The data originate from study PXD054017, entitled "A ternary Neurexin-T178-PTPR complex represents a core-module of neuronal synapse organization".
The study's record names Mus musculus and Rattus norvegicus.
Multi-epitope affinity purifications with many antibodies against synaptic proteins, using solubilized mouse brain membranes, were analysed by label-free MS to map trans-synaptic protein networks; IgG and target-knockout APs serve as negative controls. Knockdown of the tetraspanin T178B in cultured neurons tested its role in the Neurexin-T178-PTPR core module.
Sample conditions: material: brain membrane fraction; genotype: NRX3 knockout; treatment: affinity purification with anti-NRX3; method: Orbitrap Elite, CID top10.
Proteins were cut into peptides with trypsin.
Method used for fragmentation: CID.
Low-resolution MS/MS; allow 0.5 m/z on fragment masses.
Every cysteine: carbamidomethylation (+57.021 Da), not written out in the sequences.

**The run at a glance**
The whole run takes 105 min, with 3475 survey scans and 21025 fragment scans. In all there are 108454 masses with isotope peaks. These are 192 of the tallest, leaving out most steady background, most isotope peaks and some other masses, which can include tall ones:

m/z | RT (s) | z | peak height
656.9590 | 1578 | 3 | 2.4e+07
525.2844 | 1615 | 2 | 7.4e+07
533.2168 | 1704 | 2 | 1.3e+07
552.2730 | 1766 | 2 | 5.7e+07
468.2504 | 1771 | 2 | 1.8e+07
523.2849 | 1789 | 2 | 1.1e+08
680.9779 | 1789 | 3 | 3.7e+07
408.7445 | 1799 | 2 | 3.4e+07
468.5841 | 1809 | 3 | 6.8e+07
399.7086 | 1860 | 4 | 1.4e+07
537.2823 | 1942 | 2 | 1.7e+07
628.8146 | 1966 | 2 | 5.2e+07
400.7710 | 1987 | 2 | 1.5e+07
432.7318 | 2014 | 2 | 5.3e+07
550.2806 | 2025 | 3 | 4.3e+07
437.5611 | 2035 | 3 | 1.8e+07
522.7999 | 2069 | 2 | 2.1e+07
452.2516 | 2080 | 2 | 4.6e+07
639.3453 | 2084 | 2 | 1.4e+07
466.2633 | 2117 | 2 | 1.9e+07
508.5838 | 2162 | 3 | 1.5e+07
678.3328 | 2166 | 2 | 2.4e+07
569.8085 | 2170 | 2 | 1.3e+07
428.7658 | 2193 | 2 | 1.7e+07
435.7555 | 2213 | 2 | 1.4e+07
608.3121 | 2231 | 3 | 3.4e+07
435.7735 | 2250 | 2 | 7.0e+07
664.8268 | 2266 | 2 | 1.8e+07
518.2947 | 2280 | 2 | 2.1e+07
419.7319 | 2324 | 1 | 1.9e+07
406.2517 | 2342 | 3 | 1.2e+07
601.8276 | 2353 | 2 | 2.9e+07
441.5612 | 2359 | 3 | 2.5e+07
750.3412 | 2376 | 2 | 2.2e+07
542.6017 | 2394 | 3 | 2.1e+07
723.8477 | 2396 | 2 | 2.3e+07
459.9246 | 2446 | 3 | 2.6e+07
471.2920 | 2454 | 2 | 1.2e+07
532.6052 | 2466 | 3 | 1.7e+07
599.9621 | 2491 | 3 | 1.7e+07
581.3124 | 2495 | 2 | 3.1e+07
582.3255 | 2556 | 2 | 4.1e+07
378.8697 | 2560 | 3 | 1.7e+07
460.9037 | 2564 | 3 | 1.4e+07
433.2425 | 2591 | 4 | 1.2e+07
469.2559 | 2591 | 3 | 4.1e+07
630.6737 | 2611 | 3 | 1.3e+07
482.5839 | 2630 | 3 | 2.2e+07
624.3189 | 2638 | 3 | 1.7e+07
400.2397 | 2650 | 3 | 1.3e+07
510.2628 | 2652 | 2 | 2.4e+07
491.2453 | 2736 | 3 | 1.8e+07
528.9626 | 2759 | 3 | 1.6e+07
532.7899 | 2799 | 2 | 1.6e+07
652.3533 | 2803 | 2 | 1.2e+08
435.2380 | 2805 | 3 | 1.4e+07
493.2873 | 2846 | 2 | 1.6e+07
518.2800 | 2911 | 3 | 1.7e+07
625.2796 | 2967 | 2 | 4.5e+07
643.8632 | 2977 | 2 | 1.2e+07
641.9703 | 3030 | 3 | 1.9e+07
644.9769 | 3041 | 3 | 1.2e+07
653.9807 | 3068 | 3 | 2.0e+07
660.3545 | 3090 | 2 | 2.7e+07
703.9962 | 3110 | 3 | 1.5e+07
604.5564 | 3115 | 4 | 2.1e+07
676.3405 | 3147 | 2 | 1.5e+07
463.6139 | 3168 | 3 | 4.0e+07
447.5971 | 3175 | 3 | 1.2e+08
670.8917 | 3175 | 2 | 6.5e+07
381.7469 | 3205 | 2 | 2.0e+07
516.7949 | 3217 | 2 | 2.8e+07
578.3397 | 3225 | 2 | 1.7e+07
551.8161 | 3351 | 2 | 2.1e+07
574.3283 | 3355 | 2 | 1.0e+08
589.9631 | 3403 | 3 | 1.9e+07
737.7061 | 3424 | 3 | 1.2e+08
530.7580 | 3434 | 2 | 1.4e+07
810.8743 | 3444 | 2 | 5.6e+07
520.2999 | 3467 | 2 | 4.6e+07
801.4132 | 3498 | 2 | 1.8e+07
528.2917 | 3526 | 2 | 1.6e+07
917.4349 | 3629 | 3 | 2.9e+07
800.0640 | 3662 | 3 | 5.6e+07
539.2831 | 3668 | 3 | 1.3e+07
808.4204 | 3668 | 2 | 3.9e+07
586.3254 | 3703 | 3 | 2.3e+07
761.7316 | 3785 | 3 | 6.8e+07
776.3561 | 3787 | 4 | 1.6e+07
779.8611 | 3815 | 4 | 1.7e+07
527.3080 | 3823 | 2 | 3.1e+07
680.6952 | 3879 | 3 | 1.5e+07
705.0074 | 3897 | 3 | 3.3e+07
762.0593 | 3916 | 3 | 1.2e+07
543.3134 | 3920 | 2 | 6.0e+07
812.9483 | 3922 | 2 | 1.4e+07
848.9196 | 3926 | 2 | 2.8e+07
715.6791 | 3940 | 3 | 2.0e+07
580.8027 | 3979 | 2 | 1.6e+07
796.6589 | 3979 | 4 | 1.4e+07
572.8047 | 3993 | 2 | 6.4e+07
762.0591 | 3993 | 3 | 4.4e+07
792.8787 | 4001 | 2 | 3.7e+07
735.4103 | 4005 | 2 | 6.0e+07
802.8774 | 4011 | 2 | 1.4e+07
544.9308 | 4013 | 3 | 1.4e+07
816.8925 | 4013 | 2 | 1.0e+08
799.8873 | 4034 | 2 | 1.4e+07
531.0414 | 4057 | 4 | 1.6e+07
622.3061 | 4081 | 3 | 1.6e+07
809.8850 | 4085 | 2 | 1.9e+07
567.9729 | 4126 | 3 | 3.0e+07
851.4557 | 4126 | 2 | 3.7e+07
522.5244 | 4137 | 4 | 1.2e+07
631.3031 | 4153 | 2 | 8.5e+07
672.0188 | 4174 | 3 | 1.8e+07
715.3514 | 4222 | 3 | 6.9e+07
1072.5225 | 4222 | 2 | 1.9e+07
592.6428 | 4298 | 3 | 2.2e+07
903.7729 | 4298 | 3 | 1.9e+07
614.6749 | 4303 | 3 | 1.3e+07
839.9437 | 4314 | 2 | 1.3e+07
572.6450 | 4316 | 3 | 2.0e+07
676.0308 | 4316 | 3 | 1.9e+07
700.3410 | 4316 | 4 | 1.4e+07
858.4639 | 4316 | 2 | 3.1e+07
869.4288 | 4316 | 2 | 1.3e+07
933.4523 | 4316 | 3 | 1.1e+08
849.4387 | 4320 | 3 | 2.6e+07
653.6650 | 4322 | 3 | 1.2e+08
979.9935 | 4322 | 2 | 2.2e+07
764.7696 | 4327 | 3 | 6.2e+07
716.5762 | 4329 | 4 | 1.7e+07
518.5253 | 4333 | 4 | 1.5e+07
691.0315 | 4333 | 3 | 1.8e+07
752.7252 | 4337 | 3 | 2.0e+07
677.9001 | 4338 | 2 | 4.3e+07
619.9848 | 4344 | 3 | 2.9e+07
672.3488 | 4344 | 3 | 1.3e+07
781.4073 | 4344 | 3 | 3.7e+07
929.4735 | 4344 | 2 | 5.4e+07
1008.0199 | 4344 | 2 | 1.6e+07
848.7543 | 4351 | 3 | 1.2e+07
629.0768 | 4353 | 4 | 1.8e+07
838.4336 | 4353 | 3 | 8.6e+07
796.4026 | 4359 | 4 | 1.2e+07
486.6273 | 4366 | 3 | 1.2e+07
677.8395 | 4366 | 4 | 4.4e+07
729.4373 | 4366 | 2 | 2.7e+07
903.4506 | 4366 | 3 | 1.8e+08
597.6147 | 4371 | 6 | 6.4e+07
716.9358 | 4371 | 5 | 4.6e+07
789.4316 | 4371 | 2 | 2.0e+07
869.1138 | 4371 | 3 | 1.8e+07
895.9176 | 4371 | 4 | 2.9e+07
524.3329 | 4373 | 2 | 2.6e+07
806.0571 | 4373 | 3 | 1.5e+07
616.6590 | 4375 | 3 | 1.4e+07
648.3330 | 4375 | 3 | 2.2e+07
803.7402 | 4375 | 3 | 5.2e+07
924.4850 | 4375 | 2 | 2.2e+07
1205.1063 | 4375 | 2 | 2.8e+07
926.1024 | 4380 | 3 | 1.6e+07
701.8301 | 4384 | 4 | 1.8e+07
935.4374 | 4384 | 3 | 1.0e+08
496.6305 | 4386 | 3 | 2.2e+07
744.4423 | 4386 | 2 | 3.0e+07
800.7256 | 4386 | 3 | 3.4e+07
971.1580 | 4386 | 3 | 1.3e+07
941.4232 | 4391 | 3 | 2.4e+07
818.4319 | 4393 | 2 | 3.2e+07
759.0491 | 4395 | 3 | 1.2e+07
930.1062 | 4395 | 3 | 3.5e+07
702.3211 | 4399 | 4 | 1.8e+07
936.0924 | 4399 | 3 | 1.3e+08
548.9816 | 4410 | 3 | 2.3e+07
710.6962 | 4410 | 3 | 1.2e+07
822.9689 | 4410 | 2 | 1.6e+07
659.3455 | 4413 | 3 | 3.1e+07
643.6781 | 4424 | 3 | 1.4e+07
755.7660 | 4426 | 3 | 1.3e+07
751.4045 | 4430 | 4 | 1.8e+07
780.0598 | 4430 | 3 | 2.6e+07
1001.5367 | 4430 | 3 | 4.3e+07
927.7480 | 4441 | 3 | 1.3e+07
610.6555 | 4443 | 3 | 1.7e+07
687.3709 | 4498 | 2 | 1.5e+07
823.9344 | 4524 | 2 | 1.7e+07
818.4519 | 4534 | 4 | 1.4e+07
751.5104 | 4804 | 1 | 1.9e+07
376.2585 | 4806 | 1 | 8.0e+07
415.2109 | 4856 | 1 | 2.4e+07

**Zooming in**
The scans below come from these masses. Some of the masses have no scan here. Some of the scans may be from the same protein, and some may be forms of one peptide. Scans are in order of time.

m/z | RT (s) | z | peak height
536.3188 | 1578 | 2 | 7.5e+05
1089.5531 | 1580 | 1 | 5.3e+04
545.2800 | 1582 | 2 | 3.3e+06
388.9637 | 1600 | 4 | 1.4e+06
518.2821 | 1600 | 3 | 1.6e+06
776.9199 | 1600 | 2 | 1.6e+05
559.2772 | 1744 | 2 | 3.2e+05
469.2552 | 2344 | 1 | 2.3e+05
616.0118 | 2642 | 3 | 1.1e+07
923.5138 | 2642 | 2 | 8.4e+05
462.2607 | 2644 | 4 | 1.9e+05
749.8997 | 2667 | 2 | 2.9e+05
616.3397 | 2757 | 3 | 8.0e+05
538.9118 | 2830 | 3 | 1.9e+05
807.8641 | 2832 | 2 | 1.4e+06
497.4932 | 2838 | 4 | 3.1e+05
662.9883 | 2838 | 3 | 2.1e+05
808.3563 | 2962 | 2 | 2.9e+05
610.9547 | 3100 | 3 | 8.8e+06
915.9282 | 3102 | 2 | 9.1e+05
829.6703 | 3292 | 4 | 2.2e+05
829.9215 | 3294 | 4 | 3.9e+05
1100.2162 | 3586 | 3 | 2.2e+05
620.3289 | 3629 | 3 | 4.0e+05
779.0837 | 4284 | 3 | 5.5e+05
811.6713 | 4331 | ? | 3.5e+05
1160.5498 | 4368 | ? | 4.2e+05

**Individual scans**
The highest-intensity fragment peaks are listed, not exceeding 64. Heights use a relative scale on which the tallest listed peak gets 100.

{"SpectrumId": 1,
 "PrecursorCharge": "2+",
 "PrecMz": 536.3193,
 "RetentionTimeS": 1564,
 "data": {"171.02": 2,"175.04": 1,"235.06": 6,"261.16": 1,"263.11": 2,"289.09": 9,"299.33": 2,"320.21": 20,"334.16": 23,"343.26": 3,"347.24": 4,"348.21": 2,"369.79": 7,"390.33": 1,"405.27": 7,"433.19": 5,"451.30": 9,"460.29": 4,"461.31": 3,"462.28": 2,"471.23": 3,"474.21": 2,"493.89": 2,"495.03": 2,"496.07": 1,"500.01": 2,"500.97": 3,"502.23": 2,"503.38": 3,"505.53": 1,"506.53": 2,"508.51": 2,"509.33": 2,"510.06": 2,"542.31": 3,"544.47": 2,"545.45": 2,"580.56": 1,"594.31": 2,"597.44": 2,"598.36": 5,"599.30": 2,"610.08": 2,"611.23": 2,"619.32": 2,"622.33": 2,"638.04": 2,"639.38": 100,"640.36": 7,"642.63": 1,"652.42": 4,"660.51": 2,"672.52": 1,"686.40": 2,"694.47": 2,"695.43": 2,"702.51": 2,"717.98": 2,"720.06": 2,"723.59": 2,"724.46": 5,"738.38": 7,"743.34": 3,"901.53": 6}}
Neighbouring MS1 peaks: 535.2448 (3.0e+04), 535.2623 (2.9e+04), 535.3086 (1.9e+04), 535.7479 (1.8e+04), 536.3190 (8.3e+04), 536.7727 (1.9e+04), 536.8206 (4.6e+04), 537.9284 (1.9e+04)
Peak assignments: y6 (639.38) | b3 (334.16) | y6++ (320.21) | y8++ (451.30) | y7++ (369.79) | y6 M+1 (640.36) | a4 (405.27) | y7 (738.38) | y8 (901.53) | b4 (433.19) | y3 (343.26) | y4 (471.23) | y5 (542.31) | y9++ (500.97)
Peptide: AVYVPAKPAR
Estimated probability: 99%

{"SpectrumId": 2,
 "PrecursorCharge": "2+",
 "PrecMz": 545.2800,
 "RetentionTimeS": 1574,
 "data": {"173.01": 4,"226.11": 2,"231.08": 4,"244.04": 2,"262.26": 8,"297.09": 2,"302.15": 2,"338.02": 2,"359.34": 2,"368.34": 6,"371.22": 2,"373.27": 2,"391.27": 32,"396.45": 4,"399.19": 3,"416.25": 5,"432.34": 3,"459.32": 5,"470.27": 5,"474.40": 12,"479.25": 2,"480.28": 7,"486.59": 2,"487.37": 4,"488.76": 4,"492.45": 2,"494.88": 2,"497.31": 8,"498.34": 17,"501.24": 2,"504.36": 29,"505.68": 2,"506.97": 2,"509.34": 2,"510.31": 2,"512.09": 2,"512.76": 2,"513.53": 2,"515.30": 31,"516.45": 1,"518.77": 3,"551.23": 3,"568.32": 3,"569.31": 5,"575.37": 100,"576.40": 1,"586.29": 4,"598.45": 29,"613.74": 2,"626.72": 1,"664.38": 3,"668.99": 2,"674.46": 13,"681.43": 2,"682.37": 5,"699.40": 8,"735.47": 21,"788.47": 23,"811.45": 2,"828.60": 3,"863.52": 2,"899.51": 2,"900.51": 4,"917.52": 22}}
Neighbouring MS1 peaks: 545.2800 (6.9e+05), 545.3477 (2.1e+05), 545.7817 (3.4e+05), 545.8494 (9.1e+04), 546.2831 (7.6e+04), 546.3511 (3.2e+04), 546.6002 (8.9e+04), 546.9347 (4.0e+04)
Peak assignments: y5 (575.37) | y3 (391.27) | b5 (515.30) | y4 (504.36) | y7 (788.47) | y8 (917.52) | b5-NH3 (498.34) | y6 (674.46) | b7 (699.40) | b5-H2O (497.31) | y2 (262.26) | b6-NH3 (569.31) | y8++ (459.32) | b7-NH3 (682.37) | b4 (416.25) | b2 (173.01) | b6 (586.29) | y8-NH3 (900.51) | b4-NH3 (399.19) | b8 (828.60) | b6-H2O (568.32) | y9++ (494.88) | b3 (302.15) | b5 M+1 (516.45) | y5 M+1 (576.40)
Peptide: TAENVAIESR
Estimated probability: 99%

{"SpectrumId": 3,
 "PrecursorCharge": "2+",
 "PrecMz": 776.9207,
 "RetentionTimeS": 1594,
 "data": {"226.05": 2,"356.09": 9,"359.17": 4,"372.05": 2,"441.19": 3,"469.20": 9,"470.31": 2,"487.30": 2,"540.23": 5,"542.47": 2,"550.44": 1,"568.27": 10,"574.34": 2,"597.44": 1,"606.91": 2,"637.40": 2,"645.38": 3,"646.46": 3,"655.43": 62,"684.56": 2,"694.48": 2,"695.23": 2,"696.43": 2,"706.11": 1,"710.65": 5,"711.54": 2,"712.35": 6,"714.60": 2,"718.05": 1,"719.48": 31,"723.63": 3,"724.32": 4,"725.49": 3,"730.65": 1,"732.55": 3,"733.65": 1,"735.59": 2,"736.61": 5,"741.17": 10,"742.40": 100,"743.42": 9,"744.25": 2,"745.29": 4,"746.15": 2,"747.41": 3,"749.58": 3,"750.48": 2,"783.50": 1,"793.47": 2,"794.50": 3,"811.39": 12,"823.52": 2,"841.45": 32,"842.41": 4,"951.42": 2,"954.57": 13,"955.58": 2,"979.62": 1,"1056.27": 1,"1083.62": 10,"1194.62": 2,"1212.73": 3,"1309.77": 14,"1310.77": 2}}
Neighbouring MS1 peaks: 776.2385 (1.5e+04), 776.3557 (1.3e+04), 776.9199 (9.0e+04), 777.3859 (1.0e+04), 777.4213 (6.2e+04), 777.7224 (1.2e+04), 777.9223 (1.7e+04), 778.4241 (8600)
Peak assignments: y7 (742.40) | y12++ (655.43) | y8 (841.45) | y13++ (719.48) | y12 (1309.77) | y9 (954.57) | b7 (811.39) | y10 (1083.62) | y7 M+1 (743.42) | b6 (712.35) | y7-H2O (724.32) | y3 (359.17) | y8 M+1 (842.41) | y6 (645.38) | y11 (1212.73) | b7-NH3 (794.50) | y10++ (542.47) | b6-NH3 (695.23) | y12 M+1 (1310.77) | y5 (574.34) | b7-H2O (793.47) | b6-H2O (694.48) | y8-H2O (823.52) | y4 (487.30) | y9 M+1 (955.58)
Peptide: DKPEEIVPASKPSR
Estimated probability: 99%

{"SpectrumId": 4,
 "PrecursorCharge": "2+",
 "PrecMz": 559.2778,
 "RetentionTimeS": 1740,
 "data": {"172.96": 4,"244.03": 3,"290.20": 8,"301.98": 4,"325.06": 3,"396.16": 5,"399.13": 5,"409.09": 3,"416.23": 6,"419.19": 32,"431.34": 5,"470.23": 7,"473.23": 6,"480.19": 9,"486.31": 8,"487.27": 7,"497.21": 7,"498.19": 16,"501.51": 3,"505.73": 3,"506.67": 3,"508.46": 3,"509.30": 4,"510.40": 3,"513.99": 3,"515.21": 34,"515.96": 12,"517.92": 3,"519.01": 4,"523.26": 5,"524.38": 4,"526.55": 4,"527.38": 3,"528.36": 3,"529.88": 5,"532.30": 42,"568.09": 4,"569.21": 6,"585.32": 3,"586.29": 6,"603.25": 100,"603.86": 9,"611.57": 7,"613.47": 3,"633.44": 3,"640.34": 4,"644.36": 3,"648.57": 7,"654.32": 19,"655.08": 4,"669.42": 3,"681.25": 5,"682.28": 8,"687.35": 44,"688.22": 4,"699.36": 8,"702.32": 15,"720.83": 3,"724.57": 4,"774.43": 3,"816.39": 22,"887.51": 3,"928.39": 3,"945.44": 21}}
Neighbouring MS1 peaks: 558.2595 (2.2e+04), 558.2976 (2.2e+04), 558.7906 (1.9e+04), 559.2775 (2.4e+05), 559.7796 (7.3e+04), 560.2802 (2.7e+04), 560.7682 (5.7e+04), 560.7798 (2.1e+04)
Against scan 2, the neutral mass is about 28.00 Da heavier. Shared peaks include that scan's b4, b5 and b7. Moved by the same mass: scan 2's y2 to 290.20, y3 to 419.19, y4 to 532.30, y5 to 603.25, y6 to 702.32.
Peak assignments: y5 (603.25) | y4 (532.30) | b5 (515.21) | y3 (419.19) | y7 (816.39) | y8 (945.44) | b5-NH3 (498.19) | y6 (702.32) | b7-NH3 (682.28) | b7 (699.36) | y2 (290.20) | b5-H2O (497.21) | b6-NH3 (569.21) | y8++ (473.23) | b4 (416.23) | b7-H2O (681.25) | b4-NH3 (399.13) | y8-NH3 (928.39) | y5-H2O (585.32)
Peptide: TAENVAIES[Formyl]R
Estimated probability: 85%
Runners-up: other (15%)

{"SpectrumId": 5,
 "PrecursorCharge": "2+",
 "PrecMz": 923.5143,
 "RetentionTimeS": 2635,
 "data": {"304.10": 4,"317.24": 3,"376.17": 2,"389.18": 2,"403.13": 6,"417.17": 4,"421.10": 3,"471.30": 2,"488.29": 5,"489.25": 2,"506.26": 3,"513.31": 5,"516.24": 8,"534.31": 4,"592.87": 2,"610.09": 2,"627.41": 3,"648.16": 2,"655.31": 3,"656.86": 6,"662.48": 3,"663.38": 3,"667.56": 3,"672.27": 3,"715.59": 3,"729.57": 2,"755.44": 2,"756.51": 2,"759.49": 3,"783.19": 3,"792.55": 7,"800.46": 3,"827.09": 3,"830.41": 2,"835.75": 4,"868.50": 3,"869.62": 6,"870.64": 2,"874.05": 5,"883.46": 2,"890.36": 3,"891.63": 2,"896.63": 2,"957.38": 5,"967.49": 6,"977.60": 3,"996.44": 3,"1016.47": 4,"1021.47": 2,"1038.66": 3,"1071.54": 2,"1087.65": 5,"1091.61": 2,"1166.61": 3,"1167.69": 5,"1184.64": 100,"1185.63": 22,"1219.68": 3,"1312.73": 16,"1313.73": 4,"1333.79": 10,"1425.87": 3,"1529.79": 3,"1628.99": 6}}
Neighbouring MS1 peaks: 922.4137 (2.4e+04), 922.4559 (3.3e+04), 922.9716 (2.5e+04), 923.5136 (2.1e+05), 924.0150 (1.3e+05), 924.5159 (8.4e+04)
Peak assignments: y11 (1184.64) | y11 M+1 (1185.63) | y12 (1312.73) | b12 (1333.79) | b5-H2O (516.24) | y15++ (792.55) | y8 (869.62) | y12++ (656.86) | b4-H2O (403.13) | b15 (1628.99) | y5 (513.31) | y11-NH3 (1167.69) | y16++ (874.05) | y10 (1087.65) | y9 (1016.47) | b5 (534.31) | y12 M+1 (1313.73) | b14 (1529.79) | y11-H2O (1166.61) | b4 (421.10) | b7 (759.49) | b9 (977.60) | a5 (506.26) | b11 (1219.68) | y6 (627.41) | b6 (662.48) | y3 (317.24) | y13 (1425.87) | y7 (755.44) | b10 (1091.61) | y11++ (592.87) | y8 M+1 (870.64) | b8 (830.41)
Peptide: VYGTIKPAFNQNPVVAK
Estimated probability: 99%

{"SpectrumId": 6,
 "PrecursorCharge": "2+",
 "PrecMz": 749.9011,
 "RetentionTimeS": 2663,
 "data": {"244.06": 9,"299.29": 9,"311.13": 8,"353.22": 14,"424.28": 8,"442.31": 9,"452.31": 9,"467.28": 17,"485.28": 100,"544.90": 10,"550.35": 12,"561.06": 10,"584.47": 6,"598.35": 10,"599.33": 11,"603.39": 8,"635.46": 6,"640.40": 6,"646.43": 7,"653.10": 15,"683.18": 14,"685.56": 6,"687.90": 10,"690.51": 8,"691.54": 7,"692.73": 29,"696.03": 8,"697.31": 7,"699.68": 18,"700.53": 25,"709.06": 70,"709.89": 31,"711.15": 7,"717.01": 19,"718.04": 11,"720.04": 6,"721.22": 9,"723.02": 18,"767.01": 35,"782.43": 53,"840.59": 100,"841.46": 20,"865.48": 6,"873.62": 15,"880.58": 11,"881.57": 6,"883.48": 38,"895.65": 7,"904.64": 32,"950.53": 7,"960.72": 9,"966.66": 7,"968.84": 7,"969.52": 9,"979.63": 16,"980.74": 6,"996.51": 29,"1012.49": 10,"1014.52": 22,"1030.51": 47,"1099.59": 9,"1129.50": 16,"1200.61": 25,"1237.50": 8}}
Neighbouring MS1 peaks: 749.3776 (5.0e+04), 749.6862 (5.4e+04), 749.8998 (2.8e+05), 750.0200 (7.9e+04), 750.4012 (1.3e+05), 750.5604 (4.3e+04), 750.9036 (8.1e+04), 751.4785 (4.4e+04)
Peak assignments: y5 (485.28) | y8 (782.43) | y10 (1030.51) | y9 (883.48) | b10-H2O (996.51) | y12 (1200.61) | b10 (1014.52) | y5-H2O (467.28) | y11 (1129.50) | b4-NH3 (353.22) | b6-NH3 (599.33) | b6-H2O (598.35) | y10-H2O (1012.49) | y2 (244.06) | y9++ (442.31) | b5-NH3 (452.31) | b3 (299.29) | b13-H2O (1237.50) | y9-H2O (865.48) | y6 (584.47)
Peptide: QGIAVM[Oxidation]TPTVPGSPK
Estimated probability: 99%

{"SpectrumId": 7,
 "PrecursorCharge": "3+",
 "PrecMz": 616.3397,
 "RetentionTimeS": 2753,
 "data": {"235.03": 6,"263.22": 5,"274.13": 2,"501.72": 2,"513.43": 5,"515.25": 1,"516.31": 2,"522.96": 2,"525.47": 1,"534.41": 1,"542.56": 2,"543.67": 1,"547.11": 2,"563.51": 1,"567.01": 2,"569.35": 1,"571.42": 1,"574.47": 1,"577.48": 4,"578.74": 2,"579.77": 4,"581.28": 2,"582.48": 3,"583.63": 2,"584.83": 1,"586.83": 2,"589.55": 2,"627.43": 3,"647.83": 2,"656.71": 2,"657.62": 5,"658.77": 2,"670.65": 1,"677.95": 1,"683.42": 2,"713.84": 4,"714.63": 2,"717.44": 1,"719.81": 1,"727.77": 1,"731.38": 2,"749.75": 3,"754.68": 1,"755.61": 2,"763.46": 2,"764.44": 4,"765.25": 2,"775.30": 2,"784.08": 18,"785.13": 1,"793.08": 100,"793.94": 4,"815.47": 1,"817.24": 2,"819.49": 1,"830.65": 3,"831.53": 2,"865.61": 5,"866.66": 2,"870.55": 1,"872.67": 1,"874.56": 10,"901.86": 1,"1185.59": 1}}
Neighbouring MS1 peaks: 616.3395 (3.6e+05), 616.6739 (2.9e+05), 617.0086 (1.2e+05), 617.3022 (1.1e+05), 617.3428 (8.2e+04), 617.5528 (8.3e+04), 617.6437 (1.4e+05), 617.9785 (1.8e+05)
Against scan 5, the neutral mass is about 0.98 Da heavier. The peaks in common include scan 5's b8, y5 and y6.
Peak assignments: y15++ (793.08) | y15-H2O++ (784.08) | y16++ (874.56) | y16-H2O++ (865.61) | y5 (513.43) | b2 (263.22) | y12++ (657.62) | y13++ (713.84) | y14++ (764.44) | b8 (830.65) | y6 (627.43) | b8 M+1 (831.53)
Peptide: VYGTIKPAFN[Deamidated]QNPVVAK
Estimated probability: 90%
Runners-up: VYGTIKPAFNQ[Deamidated]NPVVAK (5%)
Localization is not certain.

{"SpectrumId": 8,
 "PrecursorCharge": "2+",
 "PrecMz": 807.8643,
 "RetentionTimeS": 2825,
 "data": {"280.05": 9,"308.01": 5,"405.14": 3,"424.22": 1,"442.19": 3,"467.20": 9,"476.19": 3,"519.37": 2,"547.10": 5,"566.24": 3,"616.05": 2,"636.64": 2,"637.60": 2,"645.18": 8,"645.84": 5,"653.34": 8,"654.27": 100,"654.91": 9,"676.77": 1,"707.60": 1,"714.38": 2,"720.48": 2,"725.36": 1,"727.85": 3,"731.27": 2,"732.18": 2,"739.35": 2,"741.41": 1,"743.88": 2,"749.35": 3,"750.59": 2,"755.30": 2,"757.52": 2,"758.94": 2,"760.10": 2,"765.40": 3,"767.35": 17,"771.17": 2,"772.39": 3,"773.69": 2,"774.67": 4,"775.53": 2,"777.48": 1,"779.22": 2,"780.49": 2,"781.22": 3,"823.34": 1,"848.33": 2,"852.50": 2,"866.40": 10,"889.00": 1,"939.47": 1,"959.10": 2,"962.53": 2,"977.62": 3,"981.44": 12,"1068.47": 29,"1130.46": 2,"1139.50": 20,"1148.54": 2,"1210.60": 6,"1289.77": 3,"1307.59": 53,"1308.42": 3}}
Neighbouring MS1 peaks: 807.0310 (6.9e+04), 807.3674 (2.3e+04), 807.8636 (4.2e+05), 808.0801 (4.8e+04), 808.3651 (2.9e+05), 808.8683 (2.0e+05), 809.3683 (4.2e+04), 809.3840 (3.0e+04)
Peak assignments: y12++ (654.27) | y12 (1307.59) | y9 (1068.47) | y10 (1139.50) | y6 (767.35) | y8 (981.44) | y7 (866.40) | a2 (280.05) | y3 (467.20) | y5 (653.34) | y11 (1210.60) | b5 (547.10) | b2 (308.01) | y13++ (727.85) | y4 (566.24) | y12 M+1 (1308.42) | b4 (476.19) | b3 (405.14) | b8 (848.33) | b11 (1148.54)
Peptide: CFPAASDVNSVYER
Estimated probability: 99%

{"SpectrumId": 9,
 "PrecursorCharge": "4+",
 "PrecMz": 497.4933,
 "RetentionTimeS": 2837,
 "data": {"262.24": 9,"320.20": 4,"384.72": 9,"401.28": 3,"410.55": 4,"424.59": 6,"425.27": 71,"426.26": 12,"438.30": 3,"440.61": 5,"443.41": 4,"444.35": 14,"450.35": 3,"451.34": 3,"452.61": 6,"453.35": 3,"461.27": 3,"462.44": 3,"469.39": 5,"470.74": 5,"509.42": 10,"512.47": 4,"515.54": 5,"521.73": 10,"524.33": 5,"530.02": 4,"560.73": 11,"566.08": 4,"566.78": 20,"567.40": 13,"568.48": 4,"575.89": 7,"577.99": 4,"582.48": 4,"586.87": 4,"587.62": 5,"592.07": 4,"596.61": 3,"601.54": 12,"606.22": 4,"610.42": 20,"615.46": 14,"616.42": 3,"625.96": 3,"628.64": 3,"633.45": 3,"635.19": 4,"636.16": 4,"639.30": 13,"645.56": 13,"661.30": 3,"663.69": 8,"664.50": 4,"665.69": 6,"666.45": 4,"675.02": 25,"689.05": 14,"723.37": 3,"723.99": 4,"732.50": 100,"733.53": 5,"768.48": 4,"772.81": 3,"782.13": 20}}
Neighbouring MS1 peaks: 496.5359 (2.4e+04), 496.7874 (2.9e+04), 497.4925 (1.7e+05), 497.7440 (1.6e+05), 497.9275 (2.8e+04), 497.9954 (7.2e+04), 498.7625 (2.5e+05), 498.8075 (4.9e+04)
Peak assignments: b12++ (732.50) | y3 (425.27) | b11++ (675.02) | b13++ (782.13) | b9++ (566.78) | b10++ (610.42) | y5 (639.30) | b10-H2O++ (601.54) | y3 M+1 (426.26) | b13+++ (521.73) | b8++ (509.42) | y2 (262.24) | y6++ (384.72) | y4 (524.33) | y6 (768.48)
Peptide: RELDRFSLDSEDVYSR
Estimated probability: 99%

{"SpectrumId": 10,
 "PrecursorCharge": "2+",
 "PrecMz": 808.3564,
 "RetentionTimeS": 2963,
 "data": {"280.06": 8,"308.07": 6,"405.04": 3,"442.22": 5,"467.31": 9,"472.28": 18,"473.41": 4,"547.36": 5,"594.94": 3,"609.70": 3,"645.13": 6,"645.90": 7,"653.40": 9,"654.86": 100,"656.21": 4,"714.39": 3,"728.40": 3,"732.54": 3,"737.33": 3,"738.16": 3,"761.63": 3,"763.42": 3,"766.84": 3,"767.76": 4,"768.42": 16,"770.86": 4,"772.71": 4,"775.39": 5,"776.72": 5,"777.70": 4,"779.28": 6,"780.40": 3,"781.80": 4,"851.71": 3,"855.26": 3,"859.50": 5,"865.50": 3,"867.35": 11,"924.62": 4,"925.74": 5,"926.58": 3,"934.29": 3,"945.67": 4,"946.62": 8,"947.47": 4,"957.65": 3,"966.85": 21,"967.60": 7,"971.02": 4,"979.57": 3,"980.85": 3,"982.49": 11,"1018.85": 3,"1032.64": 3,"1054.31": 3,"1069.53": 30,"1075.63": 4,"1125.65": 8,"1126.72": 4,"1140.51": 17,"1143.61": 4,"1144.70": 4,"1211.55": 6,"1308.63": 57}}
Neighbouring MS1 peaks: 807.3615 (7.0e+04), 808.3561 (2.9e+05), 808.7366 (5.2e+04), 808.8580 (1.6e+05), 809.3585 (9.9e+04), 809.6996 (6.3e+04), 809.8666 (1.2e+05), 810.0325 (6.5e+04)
Against scan 8, the neutral mass is about 0.98 Da heavier. The peaks in common include scan 8's b2, b5, y3 and y5.
Peak assignments: y12++ (654.86) | y12 (1308.63) | y9 (1069.53) | y10 (1140.51) | y6 (768.42) | y7 (867.35) | y8 (982.49) | y5 (653.40) | y3 (467.31) | a2 (280.06) | y11 (1211.55) | b2 (308.07) | b5 (547.36) | y13++ (728.40)
Peptide: CFPAASDVN[Deamidated]SVYER
Estimated probability: 99%

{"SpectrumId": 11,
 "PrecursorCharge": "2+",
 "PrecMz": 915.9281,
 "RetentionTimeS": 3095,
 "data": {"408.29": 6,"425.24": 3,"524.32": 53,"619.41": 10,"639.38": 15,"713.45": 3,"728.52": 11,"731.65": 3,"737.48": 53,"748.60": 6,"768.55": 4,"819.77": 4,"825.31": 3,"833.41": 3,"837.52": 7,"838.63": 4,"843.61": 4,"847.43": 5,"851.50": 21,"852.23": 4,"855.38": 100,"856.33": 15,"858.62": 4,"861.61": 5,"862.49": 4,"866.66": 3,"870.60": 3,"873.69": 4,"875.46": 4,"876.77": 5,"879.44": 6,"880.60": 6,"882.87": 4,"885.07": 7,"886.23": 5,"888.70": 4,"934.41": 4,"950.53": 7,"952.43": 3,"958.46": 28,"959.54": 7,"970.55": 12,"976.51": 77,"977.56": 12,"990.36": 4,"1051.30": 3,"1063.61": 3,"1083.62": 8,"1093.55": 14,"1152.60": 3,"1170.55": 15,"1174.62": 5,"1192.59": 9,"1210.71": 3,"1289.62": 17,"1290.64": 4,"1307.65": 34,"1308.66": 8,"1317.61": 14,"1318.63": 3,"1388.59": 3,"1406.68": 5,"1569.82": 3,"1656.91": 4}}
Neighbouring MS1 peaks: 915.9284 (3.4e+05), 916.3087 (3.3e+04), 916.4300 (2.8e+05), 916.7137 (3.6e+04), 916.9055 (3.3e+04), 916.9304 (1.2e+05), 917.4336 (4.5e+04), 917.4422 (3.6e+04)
Compared with scan 9, this peptide measures about 156.10 Da lighter. Recurring here: scan 9's y3, y4 and y5.
Peak assignments: y7 (855.38) | b8 (976.51) | y12++ (737.48) | y4 (524.32) | b11 (1307.65) | b8-H2O (958.46) | y14++ (851.50) | b11-H2O (1289.62) | y7 M+1 (856.33) | y10 (1170.55) | y5 (639.38) | y11 (1317.61) | y8 (970.55) | b8 M+1 (977.56) | y12-H2O++ (728.52) | b10 (1192.59) | y9 (1083.62) | b11 M+1 (1308.66) | y7-H2O (837.52) | y3-NH3 (408.29) | b12 (1406.68) | b10-H2O (1174.62) | b7 (861.61) | b14 (1656.91) | b7-H2O (843.61) | y7-H2O M+1 (838.63) | b9 (1063.61) | y10-H2O (1152.60) | y8-H2O (952.43) | b13 (1569.82) | y11 M+1 (1318.63) | y3 (425.24) | b12-H2O (1388.59)
Peptide: ELDRFSLDSEDVYSR
Estimated probability: 99%

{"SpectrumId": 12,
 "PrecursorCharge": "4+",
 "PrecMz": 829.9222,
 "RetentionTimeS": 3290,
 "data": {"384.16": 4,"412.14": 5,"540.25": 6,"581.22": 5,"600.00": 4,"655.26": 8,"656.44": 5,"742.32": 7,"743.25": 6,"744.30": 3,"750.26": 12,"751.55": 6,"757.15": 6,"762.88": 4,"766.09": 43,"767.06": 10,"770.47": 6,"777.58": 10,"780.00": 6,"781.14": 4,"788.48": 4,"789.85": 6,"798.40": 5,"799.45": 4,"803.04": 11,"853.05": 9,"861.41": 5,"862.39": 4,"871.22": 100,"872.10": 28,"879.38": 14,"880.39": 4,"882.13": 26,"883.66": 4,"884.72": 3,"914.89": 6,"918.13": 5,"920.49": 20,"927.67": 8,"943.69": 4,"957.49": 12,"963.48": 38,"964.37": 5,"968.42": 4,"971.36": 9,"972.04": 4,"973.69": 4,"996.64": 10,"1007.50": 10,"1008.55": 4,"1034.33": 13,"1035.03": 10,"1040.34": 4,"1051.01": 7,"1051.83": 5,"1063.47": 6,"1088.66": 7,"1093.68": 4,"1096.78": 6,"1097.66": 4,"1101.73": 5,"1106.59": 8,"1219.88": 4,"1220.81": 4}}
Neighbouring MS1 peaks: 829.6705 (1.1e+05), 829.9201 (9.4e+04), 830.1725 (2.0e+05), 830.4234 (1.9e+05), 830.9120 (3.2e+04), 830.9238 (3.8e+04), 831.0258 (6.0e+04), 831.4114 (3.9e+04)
Peak assignments: y17++ (871.22) | y15++ (766.09) | y27+++ (963.48) | y25+++ (882.13) | y26+++ (920.49) | y9 (879.38) | y29+++ (1034.33) | y27-H2O+++ or y27-NH3+++ (957.49) | y8 (750.26) | y22+++ (777.58) | y10 (1007.50) | y24+++ (853.05) | y19++ (971.36) | y11 (1106.59) | y18++ (927.67) | b6-H2O (655.26) | b7-H2O (742.32) | y20++ (1051.01) | b5-H2O (540.25) | b4-NH3 (412.14) | y21++ (1101.73) | y9-H2O (861.41) | y9 M+1 (880.39) | b9-H2O (968.42) | y10 M+1 (1008.55)
Peptide: QSNVEDSPEKTCSIPIPTIIVKEPSTSSSGK via the M+1 peak
Estimated probability: 99%

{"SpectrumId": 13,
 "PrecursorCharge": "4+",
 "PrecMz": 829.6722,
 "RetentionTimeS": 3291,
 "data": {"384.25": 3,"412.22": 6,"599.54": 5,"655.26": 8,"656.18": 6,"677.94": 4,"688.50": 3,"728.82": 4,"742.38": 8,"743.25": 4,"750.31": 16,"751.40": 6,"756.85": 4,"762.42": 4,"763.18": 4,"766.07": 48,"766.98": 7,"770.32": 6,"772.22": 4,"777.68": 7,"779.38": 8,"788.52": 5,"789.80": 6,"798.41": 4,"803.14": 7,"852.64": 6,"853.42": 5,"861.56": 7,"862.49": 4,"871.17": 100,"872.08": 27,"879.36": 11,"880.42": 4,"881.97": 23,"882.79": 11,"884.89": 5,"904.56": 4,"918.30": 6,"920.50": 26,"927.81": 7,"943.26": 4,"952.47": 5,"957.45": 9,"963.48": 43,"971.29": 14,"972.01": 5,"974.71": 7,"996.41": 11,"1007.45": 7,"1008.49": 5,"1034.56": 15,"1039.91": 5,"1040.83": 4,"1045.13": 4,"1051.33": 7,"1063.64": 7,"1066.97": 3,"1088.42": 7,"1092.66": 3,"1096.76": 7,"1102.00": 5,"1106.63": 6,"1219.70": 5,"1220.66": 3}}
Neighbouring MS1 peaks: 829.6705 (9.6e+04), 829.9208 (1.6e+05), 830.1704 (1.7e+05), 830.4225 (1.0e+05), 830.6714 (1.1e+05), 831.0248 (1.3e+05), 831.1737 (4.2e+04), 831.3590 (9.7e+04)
Peak assignments: y17++ (871.17) | y15++ (766.07) | y27+++ (963.48) | y26+++ (920.50) | y25+++ (881.97) | y8 (750.31) | y29+++ (1034.56) | y19++ (971.29) | y9 (879.36) | y28+++ (996.41) | y27-H2O+++ or y27-NH3+++ (957.45) | b6-H2O (655.26) | y10 (1007.45) | y8 M+1 (751.40) | y11 (1106.63) | y12 (1219.70) | y10 M+1 (1008.49) | y9 M+1 (880.42) | y12 M+1 (1220.66)
Peptide: QSNVEDSPEKTCSIPIPTIIVKEPSTSSSGK
Estimated probability: 99%

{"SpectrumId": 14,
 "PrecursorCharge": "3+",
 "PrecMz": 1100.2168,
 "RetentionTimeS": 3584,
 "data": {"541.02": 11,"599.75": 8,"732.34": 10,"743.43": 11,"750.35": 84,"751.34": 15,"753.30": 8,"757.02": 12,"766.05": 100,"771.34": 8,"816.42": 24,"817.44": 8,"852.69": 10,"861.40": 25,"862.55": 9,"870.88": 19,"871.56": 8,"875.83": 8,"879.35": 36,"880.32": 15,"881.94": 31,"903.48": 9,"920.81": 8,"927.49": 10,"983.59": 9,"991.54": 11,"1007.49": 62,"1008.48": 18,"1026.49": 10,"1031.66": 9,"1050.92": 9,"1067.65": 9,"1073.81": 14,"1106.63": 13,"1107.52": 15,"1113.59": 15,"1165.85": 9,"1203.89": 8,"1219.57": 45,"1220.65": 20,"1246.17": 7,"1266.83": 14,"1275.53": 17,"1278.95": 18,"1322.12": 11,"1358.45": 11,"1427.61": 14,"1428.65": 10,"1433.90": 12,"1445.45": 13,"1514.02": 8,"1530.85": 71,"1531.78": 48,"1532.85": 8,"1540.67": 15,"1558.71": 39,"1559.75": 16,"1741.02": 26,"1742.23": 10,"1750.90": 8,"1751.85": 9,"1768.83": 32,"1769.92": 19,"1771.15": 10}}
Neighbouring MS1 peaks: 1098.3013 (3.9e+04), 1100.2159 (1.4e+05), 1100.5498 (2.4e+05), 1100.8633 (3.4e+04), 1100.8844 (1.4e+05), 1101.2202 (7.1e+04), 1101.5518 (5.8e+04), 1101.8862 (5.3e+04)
Compared with scan 13, this peptide measures about 17.03 Da lighter. Shared peaks include scan 13's y8, y9, y10, y11, y12, y15++, y17++ and y25+++.
Peak assignments: y15++ (766.05) | y8 (750.35) | y15 (1530.85) | y10 (1007.49) | y15 M+1 (1531.78) | y12 (1219.57) | b14 (1558.71) | y9 (879.35) | b16 (1768.83) | y25+++ (881.94) | y17 (1741.02) | y9-H2O (861.40) | y12 M+1 (1220.65) | y17++ (870.88) | b16 M+1 (1769.92) | y10 M+1 (1008.48) | y24++ (1278.95) | b23++ (1275.53) | b14 M+1 (1559.75) | b14-H2O (1540.67) | y9 M+1 (880.32) | y8 M+1 (751.34) | b13-H2O (1427.61) | y11 (1106.63) | b13 (1445.45) | y15-H2O++ (757.02) | y14 (1433.90) | y25++ (1322.12) | b7 (743.43) | b12 or b25-H2O++ (1358.45) | b13-H2O M+1 (1428.65) | y18++ (927.49) | y8-H2O (732.34) | y9-H2O M+1 (862.55) | b19-H2O++ (1031.66) | y22++ (1165.85) | b11++ (599.75)
Peptide: [Gln->pyro-Glu]-QSNVEDSPEKTCSIPIPTIIVKEPSTSSSGK
Estimated probability: 99%

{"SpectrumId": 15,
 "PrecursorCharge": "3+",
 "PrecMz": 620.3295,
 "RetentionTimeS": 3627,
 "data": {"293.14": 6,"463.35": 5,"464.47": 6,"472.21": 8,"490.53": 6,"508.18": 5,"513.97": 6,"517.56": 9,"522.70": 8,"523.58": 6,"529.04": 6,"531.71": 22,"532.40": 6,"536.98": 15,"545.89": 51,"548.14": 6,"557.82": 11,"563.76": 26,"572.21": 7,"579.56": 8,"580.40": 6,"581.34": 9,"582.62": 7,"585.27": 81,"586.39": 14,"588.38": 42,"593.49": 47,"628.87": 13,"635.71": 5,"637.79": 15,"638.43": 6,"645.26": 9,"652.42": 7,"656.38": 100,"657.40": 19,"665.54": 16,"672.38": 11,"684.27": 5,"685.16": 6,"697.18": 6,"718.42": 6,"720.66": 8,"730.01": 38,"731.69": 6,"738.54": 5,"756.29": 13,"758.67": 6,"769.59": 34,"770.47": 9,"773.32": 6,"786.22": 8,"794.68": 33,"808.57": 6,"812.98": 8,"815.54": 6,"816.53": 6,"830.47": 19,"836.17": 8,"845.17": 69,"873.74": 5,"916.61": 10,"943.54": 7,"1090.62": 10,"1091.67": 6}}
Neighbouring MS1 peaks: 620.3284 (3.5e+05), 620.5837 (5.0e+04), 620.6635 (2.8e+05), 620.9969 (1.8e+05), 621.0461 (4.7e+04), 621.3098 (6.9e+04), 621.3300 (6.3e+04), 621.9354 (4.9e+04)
Peak assignments: y6 (656.38) | y5 (585.27) | y14++ (845.17) | b9++ (545.89) | b10-H2O++ (593.49) | y12++ (730.01) | y7 (769.59) | y13++ (794.68) | y14+++ (563.76) | y6 M+1 (657.40) | y11++ (665.54) | b9-H2O++ (536.98) | b11++ (637.79) | y5 M+1 (586.39) | b11-H2O++ (628.87) | y8 (916.61) | b9 (1090.62) | y7 M+1 (770.47) | y9++ (522.70) | y14-H2O++ (836.17) | b8++ (472.21) | b8 (943.54) | b9 M+1 (1091.67) | b7 (815.54)
Peptide: GITEEERQFLAPPMLK
Estimated probability: 99%

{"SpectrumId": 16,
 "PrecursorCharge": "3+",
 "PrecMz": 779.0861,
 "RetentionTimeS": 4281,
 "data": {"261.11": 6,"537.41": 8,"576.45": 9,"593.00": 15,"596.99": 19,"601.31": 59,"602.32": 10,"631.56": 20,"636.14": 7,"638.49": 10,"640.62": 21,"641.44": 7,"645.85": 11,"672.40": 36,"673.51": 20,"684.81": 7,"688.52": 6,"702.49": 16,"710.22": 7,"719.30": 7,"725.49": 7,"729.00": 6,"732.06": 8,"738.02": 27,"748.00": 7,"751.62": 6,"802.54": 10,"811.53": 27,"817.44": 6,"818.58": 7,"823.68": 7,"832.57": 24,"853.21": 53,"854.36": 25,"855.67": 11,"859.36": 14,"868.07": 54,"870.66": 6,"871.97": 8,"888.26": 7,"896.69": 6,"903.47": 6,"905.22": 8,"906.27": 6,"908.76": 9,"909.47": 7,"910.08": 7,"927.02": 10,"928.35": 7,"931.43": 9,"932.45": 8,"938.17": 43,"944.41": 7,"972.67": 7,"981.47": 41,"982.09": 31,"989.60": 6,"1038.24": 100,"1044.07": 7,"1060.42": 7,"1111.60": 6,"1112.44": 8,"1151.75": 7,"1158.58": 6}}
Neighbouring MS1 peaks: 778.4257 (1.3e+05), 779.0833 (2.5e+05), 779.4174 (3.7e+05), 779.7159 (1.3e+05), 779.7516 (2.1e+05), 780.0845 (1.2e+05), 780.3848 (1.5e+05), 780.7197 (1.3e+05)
Peak assignments: y18++ (1038.24) | y5 (601.31) | b15++ (868.07) | y14++ (853.21) | y16++ (938.17) | y17++ (981.47) | y6 (672.40) | y12++ (738.02) | b14++ (832.57) | b6 (631.56) | b12++ (702.49) | y13++ (802.54) | y5 M+1 (602.32) | b11++ (638.49) | y9 (1060.42) | y15++ (909.47) | b2 (261.11) | y19++ (1111.60)
Peptide: IFLSGITEEERQFLAPPM[Oxidation]LK
Estimated probability: 99%

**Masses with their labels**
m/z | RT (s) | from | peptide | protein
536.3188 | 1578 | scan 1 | AVYVPAKPAR | Shank2
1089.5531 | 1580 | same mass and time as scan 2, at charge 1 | TAENVAIESR | Shank2
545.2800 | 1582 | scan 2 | TAENVAIESR | Shank2
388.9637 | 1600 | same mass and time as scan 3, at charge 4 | DKPEEIVPASKPSR | Shank2
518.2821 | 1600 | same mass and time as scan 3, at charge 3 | DKPEEIVPASKPSR | Shank2
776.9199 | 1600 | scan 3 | DKPEEIVPASKPSR | Shank2
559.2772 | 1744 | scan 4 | TAENVAIES[Formyl]R | Shank2
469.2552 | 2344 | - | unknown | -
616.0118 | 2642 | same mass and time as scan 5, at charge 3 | VYGTIKPAFNQNPVVAK | Shank2
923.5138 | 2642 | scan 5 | VYGTIKPAFNQNPVVAK | Shank2
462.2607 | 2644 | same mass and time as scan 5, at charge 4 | VYGTIKPAFNQNPVVAK | Shank2
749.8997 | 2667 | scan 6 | QGIAVM[Oxidation]TPTVPGSPK | Shank2
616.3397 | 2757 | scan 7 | VYGTIKPAFN[Deamidated]QNPVVAK (site uncertain) | Shank2
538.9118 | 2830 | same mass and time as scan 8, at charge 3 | CFPAASDVNSVYER | Shank2
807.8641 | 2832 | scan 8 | CFPAASDVNSVYER | Shank2
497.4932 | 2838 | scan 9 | RELDRFSLDSEDVYSR | Shank2
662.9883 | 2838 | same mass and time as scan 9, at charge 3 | RELDRFSLDSEDVYSR | Shank2
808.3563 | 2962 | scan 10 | CFPAASDVN[Deamidated]SVYER | Shank2
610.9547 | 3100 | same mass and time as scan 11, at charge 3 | ELDRFSLDSEDVYSR | Shank2
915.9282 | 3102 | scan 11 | ELDRFSLDSEDVYSR | Shank2
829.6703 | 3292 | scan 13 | QSNVEDSPEKTCSIPIPTIIVKEPSTSSSGK | Shank2
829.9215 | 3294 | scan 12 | QSNVEDSPEKTCSIPIPTIIVKEPSTSSSGK via the M+1 peak | Shank2
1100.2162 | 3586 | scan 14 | [Gln->pyro-Glu]-QSNVEDSPEKTCSIPIPTIIVKEPSTSSSGK | Shank2
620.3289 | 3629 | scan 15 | GITEEERQFLAPPMLK | Shank2
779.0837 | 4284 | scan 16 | IFLSGITEEERQFLAPPM[Oxidation]LK | Shank2
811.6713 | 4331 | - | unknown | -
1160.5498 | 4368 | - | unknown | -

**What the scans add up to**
- Scans 1, 2, 3, 4, 5, 6, 7, 8, 9, 10, 11, 12, 13, 14, 15 and 16: 11 peptides of SH3 and multiple ankyrin repeat domains protein 2 (Shank2, Q80Z38, Mus musculus). These scans cover residues 395-418, 430-458, 479-498, 541-557, 580-595, 625-634 and 642-672 of its 1476 residues.